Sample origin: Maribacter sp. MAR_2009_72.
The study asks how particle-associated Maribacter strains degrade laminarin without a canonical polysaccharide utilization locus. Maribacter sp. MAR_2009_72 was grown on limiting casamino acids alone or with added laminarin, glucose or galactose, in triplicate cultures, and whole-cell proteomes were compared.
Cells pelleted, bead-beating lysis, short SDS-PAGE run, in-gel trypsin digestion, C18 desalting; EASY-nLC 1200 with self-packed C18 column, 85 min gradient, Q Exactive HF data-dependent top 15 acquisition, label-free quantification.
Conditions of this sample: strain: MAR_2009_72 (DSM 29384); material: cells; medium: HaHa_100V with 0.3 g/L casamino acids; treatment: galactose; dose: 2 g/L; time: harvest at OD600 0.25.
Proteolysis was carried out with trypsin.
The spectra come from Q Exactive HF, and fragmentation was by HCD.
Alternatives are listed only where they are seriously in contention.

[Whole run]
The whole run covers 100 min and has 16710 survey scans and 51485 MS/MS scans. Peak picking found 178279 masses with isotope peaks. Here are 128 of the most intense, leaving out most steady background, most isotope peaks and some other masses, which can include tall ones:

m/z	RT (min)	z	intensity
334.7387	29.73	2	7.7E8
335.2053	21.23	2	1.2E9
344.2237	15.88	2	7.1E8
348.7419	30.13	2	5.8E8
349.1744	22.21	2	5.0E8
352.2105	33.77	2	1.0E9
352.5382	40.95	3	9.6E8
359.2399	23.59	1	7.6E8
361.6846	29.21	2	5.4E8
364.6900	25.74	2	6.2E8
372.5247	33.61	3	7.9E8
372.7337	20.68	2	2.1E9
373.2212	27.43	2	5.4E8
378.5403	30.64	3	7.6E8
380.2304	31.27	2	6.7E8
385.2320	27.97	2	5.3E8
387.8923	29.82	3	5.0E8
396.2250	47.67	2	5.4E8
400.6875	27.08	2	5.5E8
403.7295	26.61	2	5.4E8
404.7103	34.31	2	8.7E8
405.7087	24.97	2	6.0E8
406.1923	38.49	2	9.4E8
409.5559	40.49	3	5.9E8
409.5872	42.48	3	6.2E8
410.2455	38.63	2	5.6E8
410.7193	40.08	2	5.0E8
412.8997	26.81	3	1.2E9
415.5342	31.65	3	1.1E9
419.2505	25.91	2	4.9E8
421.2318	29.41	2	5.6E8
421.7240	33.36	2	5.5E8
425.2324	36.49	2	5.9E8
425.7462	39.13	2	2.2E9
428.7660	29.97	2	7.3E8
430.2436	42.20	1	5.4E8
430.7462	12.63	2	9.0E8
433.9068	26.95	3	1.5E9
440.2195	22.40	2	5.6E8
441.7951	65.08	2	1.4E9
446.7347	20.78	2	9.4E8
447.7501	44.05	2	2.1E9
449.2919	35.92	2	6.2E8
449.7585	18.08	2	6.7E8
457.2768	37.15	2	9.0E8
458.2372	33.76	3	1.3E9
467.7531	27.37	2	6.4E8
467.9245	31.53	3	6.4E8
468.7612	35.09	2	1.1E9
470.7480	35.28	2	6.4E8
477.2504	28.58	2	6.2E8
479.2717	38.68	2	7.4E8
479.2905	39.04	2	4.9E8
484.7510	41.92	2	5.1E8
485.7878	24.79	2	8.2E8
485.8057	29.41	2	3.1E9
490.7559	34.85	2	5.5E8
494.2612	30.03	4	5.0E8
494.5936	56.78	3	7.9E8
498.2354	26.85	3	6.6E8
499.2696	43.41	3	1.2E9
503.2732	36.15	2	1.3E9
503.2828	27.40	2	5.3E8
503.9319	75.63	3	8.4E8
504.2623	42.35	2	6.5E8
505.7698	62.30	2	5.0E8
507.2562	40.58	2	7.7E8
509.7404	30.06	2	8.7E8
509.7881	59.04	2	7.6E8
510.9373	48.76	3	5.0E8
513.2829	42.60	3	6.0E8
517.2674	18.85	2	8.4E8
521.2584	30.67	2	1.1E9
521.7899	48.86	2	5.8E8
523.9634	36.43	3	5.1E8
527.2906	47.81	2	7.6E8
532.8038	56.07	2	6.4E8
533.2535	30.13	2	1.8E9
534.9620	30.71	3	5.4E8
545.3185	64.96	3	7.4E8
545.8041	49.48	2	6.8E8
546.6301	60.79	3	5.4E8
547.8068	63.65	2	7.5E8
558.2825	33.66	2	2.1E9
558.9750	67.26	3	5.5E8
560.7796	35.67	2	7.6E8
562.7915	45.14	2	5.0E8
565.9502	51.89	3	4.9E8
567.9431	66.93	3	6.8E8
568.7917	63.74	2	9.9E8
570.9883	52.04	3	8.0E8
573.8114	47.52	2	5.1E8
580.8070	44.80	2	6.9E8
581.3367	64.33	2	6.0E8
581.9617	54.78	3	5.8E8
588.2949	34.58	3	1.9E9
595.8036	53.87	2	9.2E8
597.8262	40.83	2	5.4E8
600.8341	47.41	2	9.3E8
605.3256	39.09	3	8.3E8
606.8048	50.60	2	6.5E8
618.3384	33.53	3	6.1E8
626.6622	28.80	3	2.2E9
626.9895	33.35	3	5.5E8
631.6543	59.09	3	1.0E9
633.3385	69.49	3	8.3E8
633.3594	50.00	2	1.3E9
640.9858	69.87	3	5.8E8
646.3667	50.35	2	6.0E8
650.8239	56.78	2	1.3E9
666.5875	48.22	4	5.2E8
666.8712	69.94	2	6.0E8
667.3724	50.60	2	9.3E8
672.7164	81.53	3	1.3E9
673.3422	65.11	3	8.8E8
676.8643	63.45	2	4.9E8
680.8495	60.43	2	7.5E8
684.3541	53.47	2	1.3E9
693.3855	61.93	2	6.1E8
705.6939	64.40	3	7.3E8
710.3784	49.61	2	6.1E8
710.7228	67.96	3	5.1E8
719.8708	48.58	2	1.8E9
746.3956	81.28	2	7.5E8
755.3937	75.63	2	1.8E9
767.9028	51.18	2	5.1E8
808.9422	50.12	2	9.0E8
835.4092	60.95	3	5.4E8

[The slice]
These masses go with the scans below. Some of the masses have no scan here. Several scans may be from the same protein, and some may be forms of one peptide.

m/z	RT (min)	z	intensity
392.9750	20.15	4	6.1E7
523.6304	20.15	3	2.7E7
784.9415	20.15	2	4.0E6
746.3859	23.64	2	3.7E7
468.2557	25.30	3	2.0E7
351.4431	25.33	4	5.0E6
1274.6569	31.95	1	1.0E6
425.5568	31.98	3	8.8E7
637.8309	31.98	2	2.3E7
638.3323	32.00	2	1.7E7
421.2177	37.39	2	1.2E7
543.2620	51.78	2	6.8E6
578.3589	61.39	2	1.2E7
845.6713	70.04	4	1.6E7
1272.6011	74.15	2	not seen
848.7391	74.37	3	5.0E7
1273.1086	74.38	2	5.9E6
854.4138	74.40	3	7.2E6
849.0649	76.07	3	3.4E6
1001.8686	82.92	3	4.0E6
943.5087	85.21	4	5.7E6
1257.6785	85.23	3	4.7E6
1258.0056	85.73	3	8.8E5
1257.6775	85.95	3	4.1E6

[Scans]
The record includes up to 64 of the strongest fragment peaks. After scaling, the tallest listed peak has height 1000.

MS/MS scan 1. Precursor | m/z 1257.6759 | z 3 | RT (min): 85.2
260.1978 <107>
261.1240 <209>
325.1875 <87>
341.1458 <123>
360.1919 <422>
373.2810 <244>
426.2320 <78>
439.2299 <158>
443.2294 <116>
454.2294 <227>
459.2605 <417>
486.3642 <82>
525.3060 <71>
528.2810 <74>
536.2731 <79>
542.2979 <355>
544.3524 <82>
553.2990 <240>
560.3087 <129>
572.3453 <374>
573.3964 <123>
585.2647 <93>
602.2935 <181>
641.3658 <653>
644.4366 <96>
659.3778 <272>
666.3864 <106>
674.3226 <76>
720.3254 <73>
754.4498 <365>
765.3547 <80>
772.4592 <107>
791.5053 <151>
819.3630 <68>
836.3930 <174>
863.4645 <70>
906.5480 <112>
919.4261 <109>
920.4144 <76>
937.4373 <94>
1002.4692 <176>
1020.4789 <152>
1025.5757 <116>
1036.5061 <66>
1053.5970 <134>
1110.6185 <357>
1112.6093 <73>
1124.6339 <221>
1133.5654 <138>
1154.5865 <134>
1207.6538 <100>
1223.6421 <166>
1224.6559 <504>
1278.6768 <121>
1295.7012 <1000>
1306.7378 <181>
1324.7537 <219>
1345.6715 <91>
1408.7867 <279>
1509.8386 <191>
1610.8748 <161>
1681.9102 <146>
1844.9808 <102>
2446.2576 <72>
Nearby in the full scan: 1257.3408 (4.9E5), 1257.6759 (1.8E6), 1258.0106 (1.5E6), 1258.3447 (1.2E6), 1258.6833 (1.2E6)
Fragment ions: 260.1978: y2 +IK, 373.2810: y3 +L, 486.3642: y4 +I, 573.3964: y5 +S, 644.4366: y6 +A, 791.5053: y7 +F, 1053.5970: y9 +FD, 1110.6185: y10 +G, 1224.6559: y11 +N, 1295.7012: y12 +A, 1408.7867: y13 +I, 1509.8386: y14 +T, 1610.8748: y15 +T, 1681.9102: y16 +A, 1844.9808: y17 +Y, 2446.2576: y23, 1223.6421: y23^2, 560.3087: b5, 659.3778: b6 +V, 772.4592: b7 +L, 1112.6093: b10 +PEN, 1324.7537: b12 +IV, 1278.6768: y12-NH3, 443.2294: b4-H2O, 542.2979: b5-H2O, 641.3658: b6-H2O, 754.4498: b7-H2O, 1306.7378: b12-H2O, 261.1240: internal PY, 325.1875: internal PGVA, 341.1458: internal PEN, 360.1919: internal PYV, 439.2299: internal PGVAN, 454.2294: internal LPEN, 459.2605: internal PYVV, 553.2990: internal PENIV, 572.3453: internal PYVVL, 602.2935: internal PGVANY
Putative peptide: SIPYVVLPENIVPGVANYYATTIANGFDFASILIK via the M+1 peak, 99%

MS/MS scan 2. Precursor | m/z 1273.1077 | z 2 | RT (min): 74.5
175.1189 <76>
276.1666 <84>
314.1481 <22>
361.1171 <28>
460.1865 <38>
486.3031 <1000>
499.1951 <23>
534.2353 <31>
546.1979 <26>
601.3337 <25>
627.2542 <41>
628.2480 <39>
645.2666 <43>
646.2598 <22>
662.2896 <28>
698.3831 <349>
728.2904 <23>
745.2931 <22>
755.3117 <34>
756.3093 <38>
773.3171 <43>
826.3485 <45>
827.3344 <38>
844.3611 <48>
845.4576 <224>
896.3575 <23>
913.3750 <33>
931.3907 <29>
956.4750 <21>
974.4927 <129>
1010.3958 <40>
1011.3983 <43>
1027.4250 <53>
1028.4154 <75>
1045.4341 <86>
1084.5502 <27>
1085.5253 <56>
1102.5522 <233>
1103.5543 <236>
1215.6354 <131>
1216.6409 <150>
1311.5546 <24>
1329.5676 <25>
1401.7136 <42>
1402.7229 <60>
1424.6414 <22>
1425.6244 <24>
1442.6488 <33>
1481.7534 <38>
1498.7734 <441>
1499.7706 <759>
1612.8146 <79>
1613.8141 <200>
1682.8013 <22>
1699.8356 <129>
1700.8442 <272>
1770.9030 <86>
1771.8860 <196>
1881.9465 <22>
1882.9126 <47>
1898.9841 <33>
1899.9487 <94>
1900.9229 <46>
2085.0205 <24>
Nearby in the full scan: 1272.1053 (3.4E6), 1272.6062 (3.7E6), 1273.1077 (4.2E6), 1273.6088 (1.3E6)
Fragment ions: 175.1189: y1 +R, 276.1666: y2 +T, 486.3031: y4 +PI, 601.3337: y5 +D, 698.3831: y6 +P, 845.4576: y7 +F, 974.4927: y8 +E, 1102.5522: y9 +Q, 1215.6354: y10 +L, 1401.7136: y11 +W, 1498.7734: y12 +P, 1612.8146: y13 +N, 1699.8356: y14 +S, 460.1865: b5, 645.2666: b7 +GQ, 773.3171: b8 +Q, 844.3611: b9 +A, 931.3907: b10 +S, 1045.4341: b11 +N, 956.4750: y8-H2O, 1084.5502: y9-H2O, 1085.5253: y9-NH3, 1481.7534: y12-NH3, 499.1951: b6-H2O, 627.2542: b7-H2O, 755.3117: b8-H2O, 826.3485: b9-H2O, 827.3344: b9-NH3, 913.3750: b10-H2O, 1027.4250: b11-H2O, 1028.4154: b11-NH3, 314.1481: internal GQQ, 361.1171: internal GMGD, 756.3093: b8-H2O+i, 1103.5543: y9+i, 1216.6409: y10+i, 1402.7229: y11+i, 1499.7706: y12+i, 1613.8141: y13+i, 1700.8442: y14+i
Putative peptide: VGMGDGQQASNPWLQEFPDPITR via the M+2 peak, 90% or VGMGDGQQASN(+0.98)PWLQEFPDPITR via the M+1 peak, 5%

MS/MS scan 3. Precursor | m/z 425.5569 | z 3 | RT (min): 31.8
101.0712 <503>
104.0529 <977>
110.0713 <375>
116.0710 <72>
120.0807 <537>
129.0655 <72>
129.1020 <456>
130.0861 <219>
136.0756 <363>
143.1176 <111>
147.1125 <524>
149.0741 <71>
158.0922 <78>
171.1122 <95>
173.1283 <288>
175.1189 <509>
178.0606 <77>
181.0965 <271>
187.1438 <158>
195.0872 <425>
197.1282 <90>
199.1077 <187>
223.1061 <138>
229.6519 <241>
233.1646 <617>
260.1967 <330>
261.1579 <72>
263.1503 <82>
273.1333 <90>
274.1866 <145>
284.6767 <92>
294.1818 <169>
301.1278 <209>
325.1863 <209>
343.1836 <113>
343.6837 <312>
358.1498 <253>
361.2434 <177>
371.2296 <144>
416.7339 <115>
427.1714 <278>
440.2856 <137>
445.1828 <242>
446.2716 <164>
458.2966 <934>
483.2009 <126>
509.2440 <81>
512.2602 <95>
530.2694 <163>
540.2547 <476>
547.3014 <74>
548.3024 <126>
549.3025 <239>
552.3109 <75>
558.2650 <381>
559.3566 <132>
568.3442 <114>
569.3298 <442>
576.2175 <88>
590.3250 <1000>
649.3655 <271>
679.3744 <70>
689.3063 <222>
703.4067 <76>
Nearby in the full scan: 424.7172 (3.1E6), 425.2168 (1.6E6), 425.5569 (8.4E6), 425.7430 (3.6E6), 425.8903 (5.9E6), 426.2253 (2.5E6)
Fragment ions: 147.1125: y1 +K, 260.1967: y2 +I, 361.2434: y3 +T, 458.2966: y4 +P, 229.6519: y4^2, 195.0872: b2 +GH, 358.1498: b3 +Y, 445.1828: b4 +S, 558.2650: b5 +L, 689.3063: b6 +M, 129.1020: y1-H2O, 130.0861: y1-NH3, 440.2856: y4-H2O, 568.3442: y5-H2O, 569.3298: y5-NH3, 284.6767: y5-H2O^2, 427.1714: b4-H2O, 540.2547: b5-H2O, 530.2694: a5, 171.1122: internal PT-CO, 181.0965: internal PT-H2O, 199.1077: internal PT, 273.1333: internal HY-CO, 301.1278: internal HY, 101.0712: immonium Q, 104.0529: immonium M, 110.0713: immonium H, 136.0756: immonium Y
Putative peptide: GHYSLMQPTIK, 99%

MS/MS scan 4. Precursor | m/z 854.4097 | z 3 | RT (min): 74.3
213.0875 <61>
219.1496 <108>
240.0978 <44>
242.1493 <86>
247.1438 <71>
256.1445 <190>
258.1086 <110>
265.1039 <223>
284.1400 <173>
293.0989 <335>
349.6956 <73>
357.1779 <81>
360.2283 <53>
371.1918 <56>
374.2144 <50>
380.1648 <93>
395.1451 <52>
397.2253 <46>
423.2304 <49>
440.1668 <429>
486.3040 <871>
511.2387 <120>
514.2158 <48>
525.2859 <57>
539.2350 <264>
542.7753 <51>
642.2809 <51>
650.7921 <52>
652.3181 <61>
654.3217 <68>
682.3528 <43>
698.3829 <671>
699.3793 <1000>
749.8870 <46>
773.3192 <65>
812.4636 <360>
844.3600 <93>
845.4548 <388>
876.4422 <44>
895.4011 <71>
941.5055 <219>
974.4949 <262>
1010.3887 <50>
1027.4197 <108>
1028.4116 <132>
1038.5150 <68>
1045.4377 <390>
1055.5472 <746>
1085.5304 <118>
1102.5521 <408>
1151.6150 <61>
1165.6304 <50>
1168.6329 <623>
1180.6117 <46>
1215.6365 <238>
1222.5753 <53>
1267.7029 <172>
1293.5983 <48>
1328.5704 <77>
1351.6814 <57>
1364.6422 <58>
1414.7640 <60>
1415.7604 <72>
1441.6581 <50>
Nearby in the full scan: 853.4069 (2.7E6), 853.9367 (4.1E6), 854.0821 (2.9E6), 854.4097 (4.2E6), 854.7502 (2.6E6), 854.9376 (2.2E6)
Fragment ions: 486.3040: y4, 698.3829: y6 +PD, 349.6956: y6^2, 845.4548: y7 +F, 423.2304: y7^2, 974.4949: y8 +E, 1102.5521: y9 +Q, 1215.6365: y10 +L, 773.3192: b8, 844.3600: b9 +A, 1045.4377: b11 +SN, 1085.5304: y9-NH3, 542.7753: y9-H2O^2, 1027.4197: b11-H2O, 1028.4116: b11-NH3, 371.1918: internal LQE
Putative peptide: VGMGDGQQASNPW(+15.99)LQEFPDPITR via the M+2 peak, 55% or VGM(+15.99)GDGQQASNPWLQEFPDPITR via the M+2 peak, 25% or VGMGDGQQASNP(+15.99)WLQEFPDPITR via the M+2 peak, 10%

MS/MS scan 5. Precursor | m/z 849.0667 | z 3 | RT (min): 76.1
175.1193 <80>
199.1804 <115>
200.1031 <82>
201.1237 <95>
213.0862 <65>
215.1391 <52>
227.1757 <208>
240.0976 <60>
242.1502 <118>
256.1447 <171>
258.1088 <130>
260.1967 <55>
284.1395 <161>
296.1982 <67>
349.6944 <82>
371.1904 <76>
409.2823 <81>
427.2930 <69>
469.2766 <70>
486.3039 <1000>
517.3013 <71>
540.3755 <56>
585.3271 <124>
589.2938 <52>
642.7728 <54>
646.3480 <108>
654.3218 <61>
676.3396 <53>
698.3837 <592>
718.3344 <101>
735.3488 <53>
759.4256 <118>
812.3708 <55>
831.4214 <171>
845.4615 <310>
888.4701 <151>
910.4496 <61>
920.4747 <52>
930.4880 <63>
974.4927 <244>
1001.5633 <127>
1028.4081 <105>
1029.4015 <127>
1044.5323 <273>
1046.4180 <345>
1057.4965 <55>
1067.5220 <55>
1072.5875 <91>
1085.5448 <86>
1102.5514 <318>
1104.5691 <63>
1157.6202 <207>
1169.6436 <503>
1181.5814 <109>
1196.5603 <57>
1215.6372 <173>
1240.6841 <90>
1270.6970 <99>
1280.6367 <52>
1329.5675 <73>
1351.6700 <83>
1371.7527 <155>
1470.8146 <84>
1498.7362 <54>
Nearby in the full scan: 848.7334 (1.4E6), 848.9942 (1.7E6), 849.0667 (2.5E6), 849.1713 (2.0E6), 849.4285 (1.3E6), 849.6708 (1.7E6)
Fragment ions: 175.1193: y1 +R, 486.3039: y4 +PIT, 698.3837: y6 +PD, 349.6944: y6^2, 845.4615: y7 +F, 974.4927: y8 +E, 1102.5514: y9 +Q, 1215.6372: y10 +L, 1046.4180: b11, 1329.5675: b13 +PW, 469.2766: y4-NH3, 1028.4081: b11-H2O, 1029.4015: b11-NH3, 200.1031: internal QA, 213.0862: internal N(+0.98)P, 215.1391: internal IT, 240.0976: internal QE-H2O, 242.1502: internal LQ, 256.1447: internal PW-CO, 258.1088: internal QE, 284.1395: internal PW, 371.1904: internal LQE, 654.3218: internal PWLQE
Putative peptide: VGMGDGQQASN(+0.98)PWLQEFPDPITR via the M+1 peak, 50% or VGMGDGQQ(+0.98)ASNPWLQEFPDPITR via the M+1 peak, 20% or VGMGDGQ(+0.98)QASNPWLQEFPDPITR via the M+1 peak, 20%

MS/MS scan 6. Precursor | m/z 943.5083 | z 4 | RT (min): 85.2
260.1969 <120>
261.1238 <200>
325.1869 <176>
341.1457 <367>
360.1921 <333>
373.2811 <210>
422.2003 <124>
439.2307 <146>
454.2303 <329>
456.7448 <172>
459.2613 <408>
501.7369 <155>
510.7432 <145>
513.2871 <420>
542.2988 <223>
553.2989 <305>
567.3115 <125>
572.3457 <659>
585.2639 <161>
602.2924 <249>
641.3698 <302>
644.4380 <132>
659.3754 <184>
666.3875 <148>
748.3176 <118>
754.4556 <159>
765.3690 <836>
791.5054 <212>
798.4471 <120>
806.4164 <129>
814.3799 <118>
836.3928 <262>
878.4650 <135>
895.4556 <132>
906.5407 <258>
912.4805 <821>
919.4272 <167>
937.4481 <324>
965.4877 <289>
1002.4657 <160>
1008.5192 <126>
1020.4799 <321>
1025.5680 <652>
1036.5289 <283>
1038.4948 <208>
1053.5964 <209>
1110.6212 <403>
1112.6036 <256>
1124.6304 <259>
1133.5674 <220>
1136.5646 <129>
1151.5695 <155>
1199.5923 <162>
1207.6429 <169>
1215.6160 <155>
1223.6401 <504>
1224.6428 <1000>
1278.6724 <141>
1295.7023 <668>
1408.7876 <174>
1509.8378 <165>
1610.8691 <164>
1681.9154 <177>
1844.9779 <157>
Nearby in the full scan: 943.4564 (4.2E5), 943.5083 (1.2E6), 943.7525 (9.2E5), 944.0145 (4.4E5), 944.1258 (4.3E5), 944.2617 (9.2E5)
Fragment ions: 260.1969: y2 +IK, 373.2811: y3 +L, 644.4380: y6 +ASI, 791.5054: y7 +F, 906.5407: y8 +D, 1053.5964: y9 +F, 1110.6212: y10 +G, 1295.7023: y12 +AN, 1408.7876: y13 +I, 1509.8378: y14 +T, 1610.8691: y15 +T, 1681.9154: y16 +A, 1844.9779: y17 +Y, 1223.6401: y23^2, 659.3754: b6, 1112.6036: b10, 1207.6429: y11-NH3, 1278.6724: y12-NH3, 542.2988: b5-H2O, 641.3698: b6-H2O, 754.4556: b7-H2O, 325.1869: internal PGVA, 341.1457: internal PEN, 360.1921: internal PYV, 439.2307: internal PGVAN, 454.2303: internal LPEN, 459.2613: internal PYVV, 553.2989: internal PENIV, 572.3457: internal PYVVL, 602.2924: internal PGVANY
Putative peptide: SIPYVVLPENIVPGVANYYATTIANGFDFASILIK via the M+1 peak, 98%

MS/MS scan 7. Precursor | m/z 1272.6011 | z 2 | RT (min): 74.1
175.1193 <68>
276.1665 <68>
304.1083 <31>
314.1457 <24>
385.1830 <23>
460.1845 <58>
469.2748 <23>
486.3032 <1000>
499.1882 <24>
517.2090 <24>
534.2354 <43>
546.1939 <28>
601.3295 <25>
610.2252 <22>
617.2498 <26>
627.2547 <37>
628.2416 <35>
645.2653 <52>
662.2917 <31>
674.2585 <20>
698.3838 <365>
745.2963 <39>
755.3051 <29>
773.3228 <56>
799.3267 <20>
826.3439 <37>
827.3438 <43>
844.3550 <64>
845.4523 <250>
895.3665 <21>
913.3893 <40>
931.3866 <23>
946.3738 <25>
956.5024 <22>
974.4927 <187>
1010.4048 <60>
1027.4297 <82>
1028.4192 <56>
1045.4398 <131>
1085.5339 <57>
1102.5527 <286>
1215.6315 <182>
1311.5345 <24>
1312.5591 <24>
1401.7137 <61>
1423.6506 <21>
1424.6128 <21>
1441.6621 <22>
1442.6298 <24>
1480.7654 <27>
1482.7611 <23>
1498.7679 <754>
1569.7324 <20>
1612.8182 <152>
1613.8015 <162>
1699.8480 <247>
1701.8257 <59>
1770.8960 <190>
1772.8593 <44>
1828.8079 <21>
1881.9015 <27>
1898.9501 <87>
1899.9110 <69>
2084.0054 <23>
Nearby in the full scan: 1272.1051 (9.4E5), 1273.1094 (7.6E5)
Fragment ions: 175.1193: y1 +R, 276.1665: y2 +T, 486.3032: y4 +PI, 601.3295: y5 +D, 698.3838: y6 +P, 845.4523: y7 +F, 974.4927: y8 +E, 1102.5527: y9 +Q, 1215.6315: y10 +L, 1401.7137: y11 +W, 1498.7679: y12 +P, 1612.8182: y13 +N, 1699.8480: y14 +S, 1770.8960: y15 +A, 1898.9501: y16 +Q, 2084.0054: y18 +GQ, 460.1845: b5, 517.2090: b6 +G, 645.2653: b7 +Q, 773.3228: b8 +Q, 844.3550: b9 +A, 931.3866: b10 +S, 1045.4398: b11 +N, 1441.6621: b14 +PWL, 1569.7324: b15 +Q, 469.2748: y4-NH3, 1085.5339: y9-NH3, 1480.7654: y12-H2O, 1881.9015: y16-NH3, 499.1882: b6-H2O, 627.2547: b7-H2O, 628.2416: b7-NH3, 755.3051: b8-H2O, 826.3439: b9-H2O, 827.3438: b9-NH3, 913.3893: b10-H2O, 1027.4297: b11-H2O, 1028.4192: b11-NH3, 1311.5345: b13-NH3, 1423.6506: b14-H2O, 1424.6128: b14-NH3, 1828.8079: b17-NH3, 314.1457: internal GQQ, 385.1830: internal GQQA
Putative peptide: VGMGDGQQASNPWLQEFPDPITR via the M+1 peak, 99%

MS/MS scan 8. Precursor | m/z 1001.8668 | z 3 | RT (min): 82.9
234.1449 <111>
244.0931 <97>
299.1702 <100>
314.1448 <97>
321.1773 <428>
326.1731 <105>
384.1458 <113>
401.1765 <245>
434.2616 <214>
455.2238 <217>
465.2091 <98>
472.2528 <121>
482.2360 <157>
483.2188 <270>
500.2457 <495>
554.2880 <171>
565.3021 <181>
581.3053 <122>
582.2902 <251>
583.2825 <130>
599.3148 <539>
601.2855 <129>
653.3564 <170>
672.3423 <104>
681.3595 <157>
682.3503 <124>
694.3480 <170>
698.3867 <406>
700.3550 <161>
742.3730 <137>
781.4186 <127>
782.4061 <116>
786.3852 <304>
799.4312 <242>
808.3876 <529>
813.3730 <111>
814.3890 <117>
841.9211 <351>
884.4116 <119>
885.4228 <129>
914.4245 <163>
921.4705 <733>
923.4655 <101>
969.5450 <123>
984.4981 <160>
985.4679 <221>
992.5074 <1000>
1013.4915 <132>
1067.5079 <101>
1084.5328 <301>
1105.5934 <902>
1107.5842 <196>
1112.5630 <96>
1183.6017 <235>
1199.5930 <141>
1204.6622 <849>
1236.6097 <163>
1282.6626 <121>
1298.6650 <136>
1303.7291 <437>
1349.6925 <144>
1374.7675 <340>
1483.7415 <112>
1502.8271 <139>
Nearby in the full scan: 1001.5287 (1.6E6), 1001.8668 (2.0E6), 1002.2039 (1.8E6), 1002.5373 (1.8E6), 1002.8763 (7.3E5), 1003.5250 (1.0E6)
Fragment ions: 234.1449: y2 +SK, 321.1773: y3 +S, 434.2616: y4 +L, 565.3021: y5 +M, 694.3480: y6 +E, 808.3876: y7 +N, 921.4705: y8 +I, 992.5074: y9 +A, 1105.5934: y10 +L, 1204.6622: y11 +V, 1303.7291: y12 +V, 401.1765: b5, 500.2457: b6 +V, 599.3148: b7 +V, 698.3867: b8 +V, 799.4312: b9 +T, 969.5450: b11 +GL, 1199.5930: b13 +DD, 1298.6650: b14 +V, 1483.7415: b16 +NA, 482.2360: b6-H2O, 483.2188: b6-NH3, 581.3053: b7-H2O, 582.2902: b7-NH3, 681.3595: b8-NH3, 781.4186: b9-H2O, 782.4061: b9-NH3, 472.2528: a6, 244.0931: internal NE, 299.1702: internal AIN, 314.1448: internal NAQ
Putative peptide: AGSNAVVVTGLDDVNAQSVVLAINEMLSSK via the M+2 peak, 90%

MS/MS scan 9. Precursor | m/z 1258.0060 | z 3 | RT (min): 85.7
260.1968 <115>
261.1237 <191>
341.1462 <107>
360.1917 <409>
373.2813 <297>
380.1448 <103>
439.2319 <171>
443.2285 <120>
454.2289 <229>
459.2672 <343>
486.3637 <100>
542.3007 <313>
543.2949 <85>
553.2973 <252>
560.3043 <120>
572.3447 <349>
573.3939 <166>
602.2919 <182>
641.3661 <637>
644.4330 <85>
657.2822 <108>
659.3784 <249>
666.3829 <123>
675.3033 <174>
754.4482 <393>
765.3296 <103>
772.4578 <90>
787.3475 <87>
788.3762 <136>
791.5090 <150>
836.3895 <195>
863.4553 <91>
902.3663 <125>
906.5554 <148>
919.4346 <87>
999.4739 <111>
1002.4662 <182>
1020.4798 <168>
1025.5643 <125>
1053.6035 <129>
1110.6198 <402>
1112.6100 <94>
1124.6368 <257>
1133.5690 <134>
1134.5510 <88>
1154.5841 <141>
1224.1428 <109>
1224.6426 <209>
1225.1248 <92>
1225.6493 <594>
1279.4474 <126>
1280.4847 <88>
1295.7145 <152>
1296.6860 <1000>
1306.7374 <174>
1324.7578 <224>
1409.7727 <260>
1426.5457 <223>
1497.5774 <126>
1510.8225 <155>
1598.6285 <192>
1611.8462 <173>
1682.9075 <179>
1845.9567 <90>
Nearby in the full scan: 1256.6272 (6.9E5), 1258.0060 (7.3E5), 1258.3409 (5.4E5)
Fragment ions: 260.1968: y2 +IK, 373.2813: y3 +L, 486.3637: y4 +I, 573.3939: y5 +S, 644.4330: y6 +A, 791.5090: y7 +F, 1053.6035: y9 +FD, 1110.6198: y10 +G, 1225.6493: y11 +N(+0.98), 1296.6860: y12 +A, 1409.7727: y13 +I, 1510.8225: y14 +T, 1611.8462: y15 +T, 1682.9075: y16 +A, 1845.9567: y17 +Y, 1224.1428: y23^2, 560.3043: b5, 659.3784: b6 +V, 772.4578: b7 +L, 1112.6100: b10 +PEN, 1324.7578: b12 +IV, 443.2285: b4-H2O, 542.3007: b5-H2O, 641.3661: b6-H2O, 754.4482: b7-H2O, 1306.7374: b12-H2O, 261.1237: internal PY, 341.1462: internal PEN, 360.1917: internal PYV, 439.2319: internal PGVAN, 454.2289: internal LPEN, 553.2973: internal PENIV, 572.3447: internal PYVVL, 602.2919: internal PGVANY, 1224.6426: y23^2+i
Putative peptide: SIPYVVLPENIVPGVANYYATTIAN(+0.98)GFDFASILIK via the M+1 peak, 90%

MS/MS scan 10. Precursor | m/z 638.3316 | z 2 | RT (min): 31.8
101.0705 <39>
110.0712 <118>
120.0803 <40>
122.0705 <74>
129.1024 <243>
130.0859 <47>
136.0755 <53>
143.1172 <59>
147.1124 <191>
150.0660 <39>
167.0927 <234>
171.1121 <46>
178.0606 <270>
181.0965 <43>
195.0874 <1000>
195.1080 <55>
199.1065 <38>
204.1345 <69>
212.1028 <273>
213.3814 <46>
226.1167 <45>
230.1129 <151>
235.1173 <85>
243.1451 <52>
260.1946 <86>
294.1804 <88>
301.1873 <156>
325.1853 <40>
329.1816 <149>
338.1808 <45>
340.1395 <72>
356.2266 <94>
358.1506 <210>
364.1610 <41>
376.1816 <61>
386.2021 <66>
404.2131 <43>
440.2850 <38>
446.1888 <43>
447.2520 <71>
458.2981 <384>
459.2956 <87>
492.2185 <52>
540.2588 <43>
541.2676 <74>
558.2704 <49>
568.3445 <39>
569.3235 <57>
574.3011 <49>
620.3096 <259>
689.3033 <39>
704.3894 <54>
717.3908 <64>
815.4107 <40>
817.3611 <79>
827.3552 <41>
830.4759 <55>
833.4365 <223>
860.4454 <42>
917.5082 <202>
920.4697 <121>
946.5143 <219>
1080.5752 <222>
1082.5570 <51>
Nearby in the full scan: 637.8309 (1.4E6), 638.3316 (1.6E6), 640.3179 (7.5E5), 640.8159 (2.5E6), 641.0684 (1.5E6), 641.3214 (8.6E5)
Fragment ions: 147.1124: y1 +K, 260.1946: y2 +I, 458.2981: y4 +PT, 717.3908: y6 +MQ, 830.4759: y7 +L, 917.5082: y8 +S, 1080.5752: y9 +Y, 195.0874: b2 +GH, 358.1506: b3 +Y, 558.2704: b5 +SL, 689.3033: b6 +M, 817.3611: b7 +Q, 129.1024: y1-H2O, 130.0859: y1-NH3, 440.2850: y4-H2O, 568.3445: y5-H2O, 569.3235: y5-NH3, 340.1395: b3-H2O, 540.2588: b5-H2O, 167.0927: a2, 171.1121: internal PT-CO, 181.0965: internal PT-H2O, 199.1065: internal PT, 226.1167: internal QP, 101.0705: immonium Q, 110.0712: immonium H, 136.0755: immonium Y
Putative peptide: GHYSLMQPTIK via the M+1 peak, 99%

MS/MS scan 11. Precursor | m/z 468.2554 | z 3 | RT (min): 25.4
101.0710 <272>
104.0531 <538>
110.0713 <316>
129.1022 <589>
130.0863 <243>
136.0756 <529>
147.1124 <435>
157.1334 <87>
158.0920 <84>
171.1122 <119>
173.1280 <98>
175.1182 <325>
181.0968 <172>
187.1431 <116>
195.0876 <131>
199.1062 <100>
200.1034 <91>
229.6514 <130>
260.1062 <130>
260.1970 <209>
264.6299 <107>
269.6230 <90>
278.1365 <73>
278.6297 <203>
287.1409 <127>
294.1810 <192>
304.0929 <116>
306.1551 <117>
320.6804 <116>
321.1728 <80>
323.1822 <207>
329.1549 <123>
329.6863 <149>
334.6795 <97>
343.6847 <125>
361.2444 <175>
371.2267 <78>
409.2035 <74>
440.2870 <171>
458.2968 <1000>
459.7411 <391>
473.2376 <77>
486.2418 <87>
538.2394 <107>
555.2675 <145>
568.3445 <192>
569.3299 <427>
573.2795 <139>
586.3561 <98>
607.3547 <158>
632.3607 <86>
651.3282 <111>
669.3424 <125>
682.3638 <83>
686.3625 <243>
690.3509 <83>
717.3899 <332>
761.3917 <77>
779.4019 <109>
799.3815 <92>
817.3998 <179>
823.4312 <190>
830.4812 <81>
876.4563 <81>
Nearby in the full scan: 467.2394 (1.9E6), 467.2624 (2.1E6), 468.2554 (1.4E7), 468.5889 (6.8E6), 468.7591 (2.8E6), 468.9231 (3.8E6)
Compared with scan 3, this peptide measures about 128.10 Da heavier. Recurring here: scan 3's y1, y2, y3, y4 and y4^2. Moved by the same mass: scan 3's b2 to 323.1822 (b3 here), b3 to 486.2418 (b4 here), b4 to 573.2795 (b5 here), b5 to 686.3625 (b6 here), b6 to 817.3998 (b7 here).
Fragment ions: 147.1124: y1 +K, 260.1970: y2 +I, 361.2444: y3 +T, 458.2968: y4 +P, 229.6514: y4^2, 586.3561: y5 +Q, 717.3899: y6 +M, 830.4812: y7 +L, 323.1822: b3 +KGH, 486.2418: b4 +Y, 573.2795: b5 +S, 287.1409: b5^2, 686.3625: b6 +L, 343.6847: b6^2, 817.3998: b7 +M, 409.2035: b7^2, 473.2376: b8^2 +Q, 129.1022: y1-H2O, 130.0863: y1-NH3, 440.2870: y4-H2O, 568.3445: y5-H2O, 569.3299: y5-NH3, 306.1551: b3-NH3, 555.2675: b5-H2O, 278.1365: b5-H2O^2, 278.6297: b5-NH3^2, 669.3424: b6-NH3, 334.6795: b6-H2O^2, 799.3815: b7-H2O, 171.1122: internal PT-CO, 181.0968: internal PT-H2O, 195.0876: internal GH, 199.1062: internal PT, 260.1062: internal MQ, 101.0710: immonium Q, 104.0531: immonium M, 110.0713: immonium H, 136.0756: immonium Y
Putative peptide: KGHYSLMQPTIK, 99%

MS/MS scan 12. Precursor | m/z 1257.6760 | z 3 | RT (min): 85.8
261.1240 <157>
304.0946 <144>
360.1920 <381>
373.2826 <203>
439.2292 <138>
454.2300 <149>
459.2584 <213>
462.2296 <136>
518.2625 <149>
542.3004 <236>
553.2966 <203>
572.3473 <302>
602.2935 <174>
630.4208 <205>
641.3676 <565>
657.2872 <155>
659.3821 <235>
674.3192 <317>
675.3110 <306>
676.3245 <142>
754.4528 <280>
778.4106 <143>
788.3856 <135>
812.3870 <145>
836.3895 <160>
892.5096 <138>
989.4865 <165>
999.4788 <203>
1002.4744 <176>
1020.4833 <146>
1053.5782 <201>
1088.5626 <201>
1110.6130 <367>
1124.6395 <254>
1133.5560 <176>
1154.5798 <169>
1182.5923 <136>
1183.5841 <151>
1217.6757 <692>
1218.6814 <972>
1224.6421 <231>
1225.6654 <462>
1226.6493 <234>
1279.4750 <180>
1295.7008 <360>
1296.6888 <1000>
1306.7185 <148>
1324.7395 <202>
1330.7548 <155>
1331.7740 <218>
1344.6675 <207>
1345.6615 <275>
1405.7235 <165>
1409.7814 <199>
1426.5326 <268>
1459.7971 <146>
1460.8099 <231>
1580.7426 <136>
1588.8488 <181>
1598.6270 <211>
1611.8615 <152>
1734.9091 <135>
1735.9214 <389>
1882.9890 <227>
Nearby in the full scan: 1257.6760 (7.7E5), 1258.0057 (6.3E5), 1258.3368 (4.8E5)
Fragment ions: 373.2826: y3 +LIK, 1053.5782: y9, 1110.6130: y10 +G, 1296.6888: y12 +AN(+0.98), 1409.7814: y13 +I, 1611.8615: y15 +TT, 659.3821: b6, 1225.6654: b11, 1324.7395: b12 +V, 1088.5626: y20-H2O^2, 542.3004: b5-H2O, 641.3676: b6-H2O, 754.4528: b7-H2O, 1306.7185: b12-H2O, 1460.8099: b14-H2O, 360.1920: internal PYV, 439.2292: internal PGVAN, 454.2300: internal LPEN, 459.2584: internal PYVV, 553.2966: internal PENIV, 572.3473: internal PYVVL, 602.2935: internal PGVANY
Putative peptide: SIPYVVLPENIVPGVANYYATTIAN(+0.98)GFDFASILIK, 50% or SIPYVVLPENIVPGVANYYATTIANGFDFASILIK via the M+1 peak, 10%

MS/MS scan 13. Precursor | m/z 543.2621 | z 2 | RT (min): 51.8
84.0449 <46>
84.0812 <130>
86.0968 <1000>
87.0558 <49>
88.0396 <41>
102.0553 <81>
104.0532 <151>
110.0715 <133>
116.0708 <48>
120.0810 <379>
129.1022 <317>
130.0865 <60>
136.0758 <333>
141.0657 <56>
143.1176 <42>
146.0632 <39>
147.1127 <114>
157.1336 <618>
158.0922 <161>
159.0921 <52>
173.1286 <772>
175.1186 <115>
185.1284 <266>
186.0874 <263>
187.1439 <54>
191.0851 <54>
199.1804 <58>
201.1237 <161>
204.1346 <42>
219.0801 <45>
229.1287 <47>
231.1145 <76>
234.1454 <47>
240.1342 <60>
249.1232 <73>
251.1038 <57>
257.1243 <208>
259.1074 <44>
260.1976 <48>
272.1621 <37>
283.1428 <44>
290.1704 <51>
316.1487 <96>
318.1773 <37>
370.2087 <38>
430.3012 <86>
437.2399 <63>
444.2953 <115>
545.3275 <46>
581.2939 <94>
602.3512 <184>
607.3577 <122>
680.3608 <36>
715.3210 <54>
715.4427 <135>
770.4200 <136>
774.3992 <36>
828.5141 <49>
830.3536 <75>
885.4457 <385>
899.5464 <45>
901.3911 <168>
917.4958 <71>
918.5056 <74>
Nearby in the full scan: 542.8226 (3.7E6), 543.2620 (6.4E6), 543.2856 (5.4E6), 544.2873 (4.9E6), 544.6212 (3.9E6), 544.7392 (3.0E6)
Fragment ions: 147.1127: y1 +K, 290.1704: y2 +E(+14.02), 437.2399: y3 +F, 715.3210: y5 +YD, 830.3536: y6 +D, 901.3911: y7 +A, 185.1284: b2 +AL, 129.1022: y1-H2O, 130.0865: y1-NH3, 272.1621: y2-H2O, 157.1336: a2, 84.0812: immonium K-NH3, 86.0968: immonium L/I, 88.0396: immonium D, 120.0810: immonium F, 136.0758: immonium Y
Putative peptide: ALADYDFE(+14.02)K, 75%

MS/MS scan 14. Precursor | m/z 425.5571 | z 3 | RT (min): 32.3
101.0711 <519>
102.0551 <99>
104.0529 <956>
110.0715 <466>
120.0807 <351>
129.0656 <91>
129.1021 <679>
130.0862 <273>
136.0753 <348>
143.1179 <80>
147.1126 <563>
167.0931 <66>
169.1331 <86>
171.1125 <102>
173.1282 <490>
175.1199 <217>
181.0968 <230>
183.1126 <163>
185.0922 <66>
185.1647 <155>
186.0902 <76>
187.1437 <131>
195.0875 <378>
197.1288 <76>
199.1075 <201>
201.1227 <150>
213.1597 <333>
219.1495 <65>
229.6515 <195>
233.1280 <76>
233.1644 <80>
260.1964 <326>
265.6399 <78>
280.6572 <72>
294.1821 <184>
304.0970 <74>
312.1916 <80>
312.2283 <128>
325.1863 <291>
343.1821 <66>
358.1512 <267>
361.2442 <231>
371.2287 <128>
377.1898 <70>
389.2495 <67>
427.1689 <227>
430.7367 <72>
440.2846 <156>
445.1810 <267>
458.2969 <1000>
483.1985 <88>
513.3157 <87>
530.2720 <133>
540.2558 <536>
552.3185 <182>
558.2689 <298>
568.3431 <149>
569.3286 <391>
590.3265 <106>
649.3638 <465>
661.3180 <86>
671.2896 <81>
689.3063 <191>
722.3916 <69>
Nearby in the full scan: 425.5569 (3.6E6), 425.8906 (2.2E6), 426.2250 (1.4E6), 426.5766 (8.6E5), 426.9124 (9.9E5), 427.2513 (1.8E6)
Same precursor as scan 3. The peaks in common include scan 3's b4, b5, b6, y1, y2, y3, y4 and y4^2.
Fragment ions: 147.1126: y1 +K, 260.1964: y2 +I, 361.2442: y3 +T, 458.2969: y4 +P, 229.6515: y4^2, 195.0875: b2 +GH, 358.1512: b3 +Y, 445.1810: b4 +S, 558.2689: b5 +L, 689.3063: b6 +M, 129.1021: y1-H2O, 130.0862: y1-NH3, 440.2846: y4-H2O, 568.3431: y5-H2O, 569.3286: y5-NH3, 427.1689: b4-H2O, 540.2558: b5-H2O, 671.2896: b6-H2O, 167.0931: a2, 530.2720: a5, 171.1125: internal PT-CO, 173.1282: internal SL-CO, 181.0968: internal PT-H2O, 183.1126: internal SL-H2O, 199.1075: internal PT, 201.1227: internal SL, 294.1821: internal PTI-H2O, 312.1916: internal PTI, 101.0711: immonium Q, 104.0529: immonium M, 110.0715: immonium H, 136.0753: immonium Y
Putative peptide: GHYSLMQPTIK, 99%

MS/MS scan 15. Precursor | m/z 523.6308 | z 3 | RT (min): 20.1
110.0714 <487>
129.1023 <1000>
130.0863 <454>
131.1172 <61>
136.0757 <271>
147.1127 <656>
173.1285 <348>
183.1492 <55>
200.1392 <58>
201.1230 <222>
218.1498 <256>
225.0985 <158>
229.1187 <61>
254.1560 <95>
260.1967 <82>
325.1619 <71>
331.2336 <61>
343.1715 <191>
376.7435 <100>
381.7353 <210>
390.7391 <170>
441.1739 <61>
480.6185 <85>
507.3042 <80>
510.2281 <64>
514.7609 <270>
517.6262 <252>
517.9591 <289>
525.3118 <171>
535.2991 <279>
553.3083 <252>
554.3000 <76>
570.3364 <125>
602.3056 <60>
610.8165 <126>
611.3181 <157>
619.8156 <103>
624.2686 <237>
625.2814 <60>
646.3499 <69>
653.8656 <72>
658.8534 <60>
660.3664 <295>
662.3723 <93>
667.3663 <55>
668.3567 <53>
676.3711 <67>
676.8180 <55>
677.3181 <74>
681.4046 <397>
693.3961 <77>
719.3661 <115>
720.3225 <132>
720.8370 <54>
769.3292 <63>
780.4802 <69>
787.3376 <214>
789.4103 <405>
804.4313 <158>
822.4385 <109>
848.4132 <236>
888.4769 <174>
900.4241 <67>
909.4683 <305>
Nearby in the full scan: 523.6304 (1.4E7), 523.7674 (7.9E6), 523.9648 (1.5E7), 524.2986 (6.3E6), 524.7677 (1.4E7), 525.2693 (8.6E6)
Fragment ions: 147.1127: y1 +K, 218.1498: y2 +A, 331.2336: y3 +L, 660.3664: y6 +NNT, 789.4103: y7 +E, 888.4769: y8 +V, 480.6185: y13^3, 343.1715: b3 +EGR, 553.3083: b5 +PI, 681.4046: b6 +K, 390.7391: b7^2 +V, 676.3711: b12^2, 129.1023: y1-H2O, 130.0863: y1-NH3, 200.1392: y2-H2O, 201.1230: y2-NH3, 325.1619: b3-H2O, 535.2991: b5-H2O, 381.7353: b7-H2O^2, 610.8165: b11-H2O^2, 611.3181: b11-NH3^2, 667.3663: b12-H2O^2, 525.3118: a5, 517.6262: prec-H2O^3, 517.9591: prec-NH3^3, 229.1187: internal VE
Putative peptide: EGRPIKVENNTLAK, 99%

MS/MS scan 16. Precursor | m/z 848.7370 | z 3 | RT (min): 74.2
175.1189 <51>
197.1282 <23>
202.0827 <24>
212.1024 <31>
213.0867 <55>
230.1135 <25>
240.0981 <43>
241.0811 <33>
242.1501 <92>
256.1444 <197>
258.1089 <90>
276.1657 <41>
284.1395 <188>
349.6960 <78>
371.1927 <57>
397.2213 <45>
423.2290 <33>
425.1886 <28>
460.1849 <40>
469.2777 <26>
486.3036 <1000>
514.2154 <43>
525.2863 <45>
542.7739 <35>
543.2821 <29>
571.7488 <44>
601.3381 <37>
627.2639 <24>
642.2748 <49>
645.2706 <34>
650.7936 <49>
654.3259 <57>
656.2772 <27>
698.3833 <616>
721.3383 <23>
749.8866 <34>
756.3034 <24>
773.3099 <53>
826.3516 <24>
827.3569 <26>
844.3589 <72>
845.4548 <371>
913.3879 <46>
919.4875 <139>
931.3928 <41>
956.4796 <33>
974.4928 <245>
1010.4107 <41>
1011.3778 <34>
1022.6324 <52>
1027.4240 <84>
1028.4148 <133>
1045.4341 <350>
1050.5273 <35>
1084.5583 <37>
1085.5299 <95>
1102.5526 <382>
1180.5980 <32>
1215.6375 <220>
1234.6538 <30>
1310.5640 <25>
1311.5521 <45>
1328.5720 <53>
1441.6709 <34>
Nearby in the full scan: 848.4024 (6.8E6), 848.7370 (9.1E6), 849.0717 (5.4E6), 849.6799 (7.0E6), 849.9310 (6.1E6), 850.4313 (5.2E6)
Fragment ions: 175.1189: y1 +R, 276.1657: y2 +T, 486.3036: y4 +PI, 601.3381: y5 +D, 698.3833: y6 +P, 349.6960: y6^2, 845.4548: y7 +F, 423.2290: y7^2, 974.4928: y8 +E, 1102.5526: y9 +Q, 1215.6375: y10 +L, 749.8866: y12^2 +PW, 460.1849: b5, 645.2706: b7 +GQ, 844.3589: b9 +QA, 931.3928: b10 +S, 1045.4341: b11 +N, 1328.5720: b13 +PW, 1441.6709: b14 +L, 469.2777: y4-NH3, 956.4796: y8-H2O, 1085.5299: y9-NH3, 542.7739: y9-H2O^2, 627.2639: b7-H2O, 756.3034: b8-NH3, 826.3516: b9-H2O, 913.3879: b10-H2O, 1027.4240: b11-H2O, 1028.4148: b11-NH3, 1310.5640: b13-H2O, 1311.5521: b13-NH3, 202.0827: internal SN, 212.1024: internal NP, 213.0867: internal PD, 230.1135: internal QE-CO, 240.0981: internal QE-H2O, 242.1501: internal LQ, 256.1444: internal PW-CO, 258.1089: internal QE, 284.1395: internal PW, 371.1927: internal LQE, 397.2213: internal PWL, 654.3259: internal PWLQE, 827.3569: b9-H2O+i
Putative peptide: VGMGDGQQASNPWLQEFPDPITR via the M+1 peak, 99%

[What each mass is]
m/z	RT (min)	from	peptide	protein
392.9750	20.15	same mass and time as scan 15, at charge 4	EGRPIKVENNTLAK	Prokaryotic molybdopterin-containing oxidoreductase family, iron-sulfur binding subunit (A0ABY0USE0)
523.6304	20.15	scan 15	EGRPIKVENNTLAK	Prokaryotic molybdopterin-containing oxidoreductase family, iron-sulfur binding subunit (A0ABY0USE0)
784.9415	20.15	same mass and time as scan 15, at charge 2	EGRPIKVENNTLAK	Prokaryotic molybdopterin-containing oxidoreductase family, iron-sulfur binding subunit (A0ABY0USE0)
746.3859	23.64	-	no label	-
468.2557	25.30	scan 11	KGHYSLMQPTIK	Prokaryotic molybdopterin-containing oxidoreductase family, iron-sulfur binding subunit (A0ABY0USE0)
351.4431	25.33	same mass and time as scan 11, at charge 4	KGHYSLMQPTIK	Prokaryotic molybdopterin-containing oxidoreductase family, iron-sulfur binding subunit (A0ABY0USE0)
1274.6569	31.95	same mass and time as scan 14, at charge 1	GHYSLMQPTIK	Prokaryotic molybdopterin-containing oxidoreductase family, iron-sulfur binding subunit (A0ABY0USE0)
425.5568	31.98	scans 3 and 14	GHYSLMQPTIK	Prokaryotic molybdopterin-containing oxidoreductase family, iron-sulfur binding subunit (A0ABY0USE0)
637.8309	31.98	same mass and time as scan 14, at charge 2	GHYSLMQPTIK	Prokaryotic molybdopterin-containing oxidoreductase family, iron-sulfur binding subunit (A0ABY0USE0)
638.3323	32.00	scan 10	GHYSLMQPTIK via the M+1 peak	Prokaryotic molybdopterin-containing oxidoreductase family, iron-sulfur binding subunit (A0ABY0USE0)
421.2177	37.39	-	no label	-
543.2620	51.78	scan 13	ALADYDFE(+14.02)K (uncertain)	Prokaryotic molybdopterin-containing oxidoreductase family, iron-sulfur binding subunit (A0ABY0USE0), if the peptide is right
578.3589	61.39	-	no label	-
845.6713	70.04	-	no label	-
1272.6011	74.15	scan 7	VGMGDGQQASNPWLQEFPDPITR via the M+1 peak	Prokaryotic molybdopterin-containing oxidoreductase family, iron-sulfur binding subunit (A0ABY0USE0)
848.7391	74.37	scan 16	VGMGDGQQASNPWLQEFPDPITR via the M+1 peak	Prokaryotic molybdopterin-containing oxidoreductase family, iron-sulfur binding subunit (A0ABY0USE0)
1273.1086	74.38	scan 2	VGMGDGQQASNPWLQEFPDPITR via the M+2 peak	Prokaryotic molybdopterin-containing oxidoreductase family, iron-sulfur binding subunit (A0ABY0USE0)
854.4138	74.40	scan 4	VGMGDGQQASNPW(+15.99)LQEFPDPITR via the M+2 peak (site uncertain)	Prokaryotic molybdopterin-containing oxidoreductase family, iron-sulfur binding subunit (A0ABY0USE0)
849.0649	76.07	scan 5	VGMGDGQQASN(+0.98)PWLQEFPDPITR via the M+1 peak (uncertain)	Prokaryotic molybdopterin-containing oxidoreductase family, iron-sulfur binding subunit (A0ABY0USE0)
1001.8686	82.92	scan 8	AGSNAVVVTGLDDVNAQSVVLAINEMLSSK via the M+2 peak	Prokaryotic molybdopterin-containing oxidoreductase family, iron-sulfur binding subunit (A0ABY0USE0)
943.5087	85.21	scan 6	SIPYVVLPENIVPGVANYYATTIANGFDFASILIK via the M+1 peak	Prokaryotic molybdopterin-containing oxidoreductase family, iron-sulfur binding subunit (A0ABY0USE0)
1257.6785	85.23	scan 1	SIPYVVLPENIVPGVANYYATTIANGFDFASILIK via the M+1 peak	Prokaryotic molybdopterin-containing oxidoreductase family, iron-sulfur binding subunit (A0ABY0USE0)
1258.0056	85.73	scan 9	SIPYVVLPENIVPGVANYYATTIAN(+0.98)GFDFASILIK via the M+1 peak	Prokaryotic molybdopterin-containing oxidoreductase family, iron-sulfur binding subunit (A0ABY0USE0)
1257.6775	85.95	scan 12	SIPYVVLPENIVPGVANYYATTIAN(+0.98)GFDFASILIK (uncertain)	Prokaryotic molybdopterin-containing oxidoreductase family, iron-sulfur binding subunit (A0ABY0USE0), if the peptide is right

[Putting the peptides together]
- Scans 1, 2, 3, 4, 5, 6, 7, 8, 9, 10, 11, 14, 15 and 16: 6 peptides of Prokaryotic molybdopterin-containing oxidoreductase family, iron-sulfur binding subunit (SAMN05192545_2802, A0ABY0USE0, Maribacter dokdonensis). These scans cover residues 78-112, 115-128, 342-371, 465-476 and 579-601 of its 1039 residues. Scans 12 and 13 may belong here too.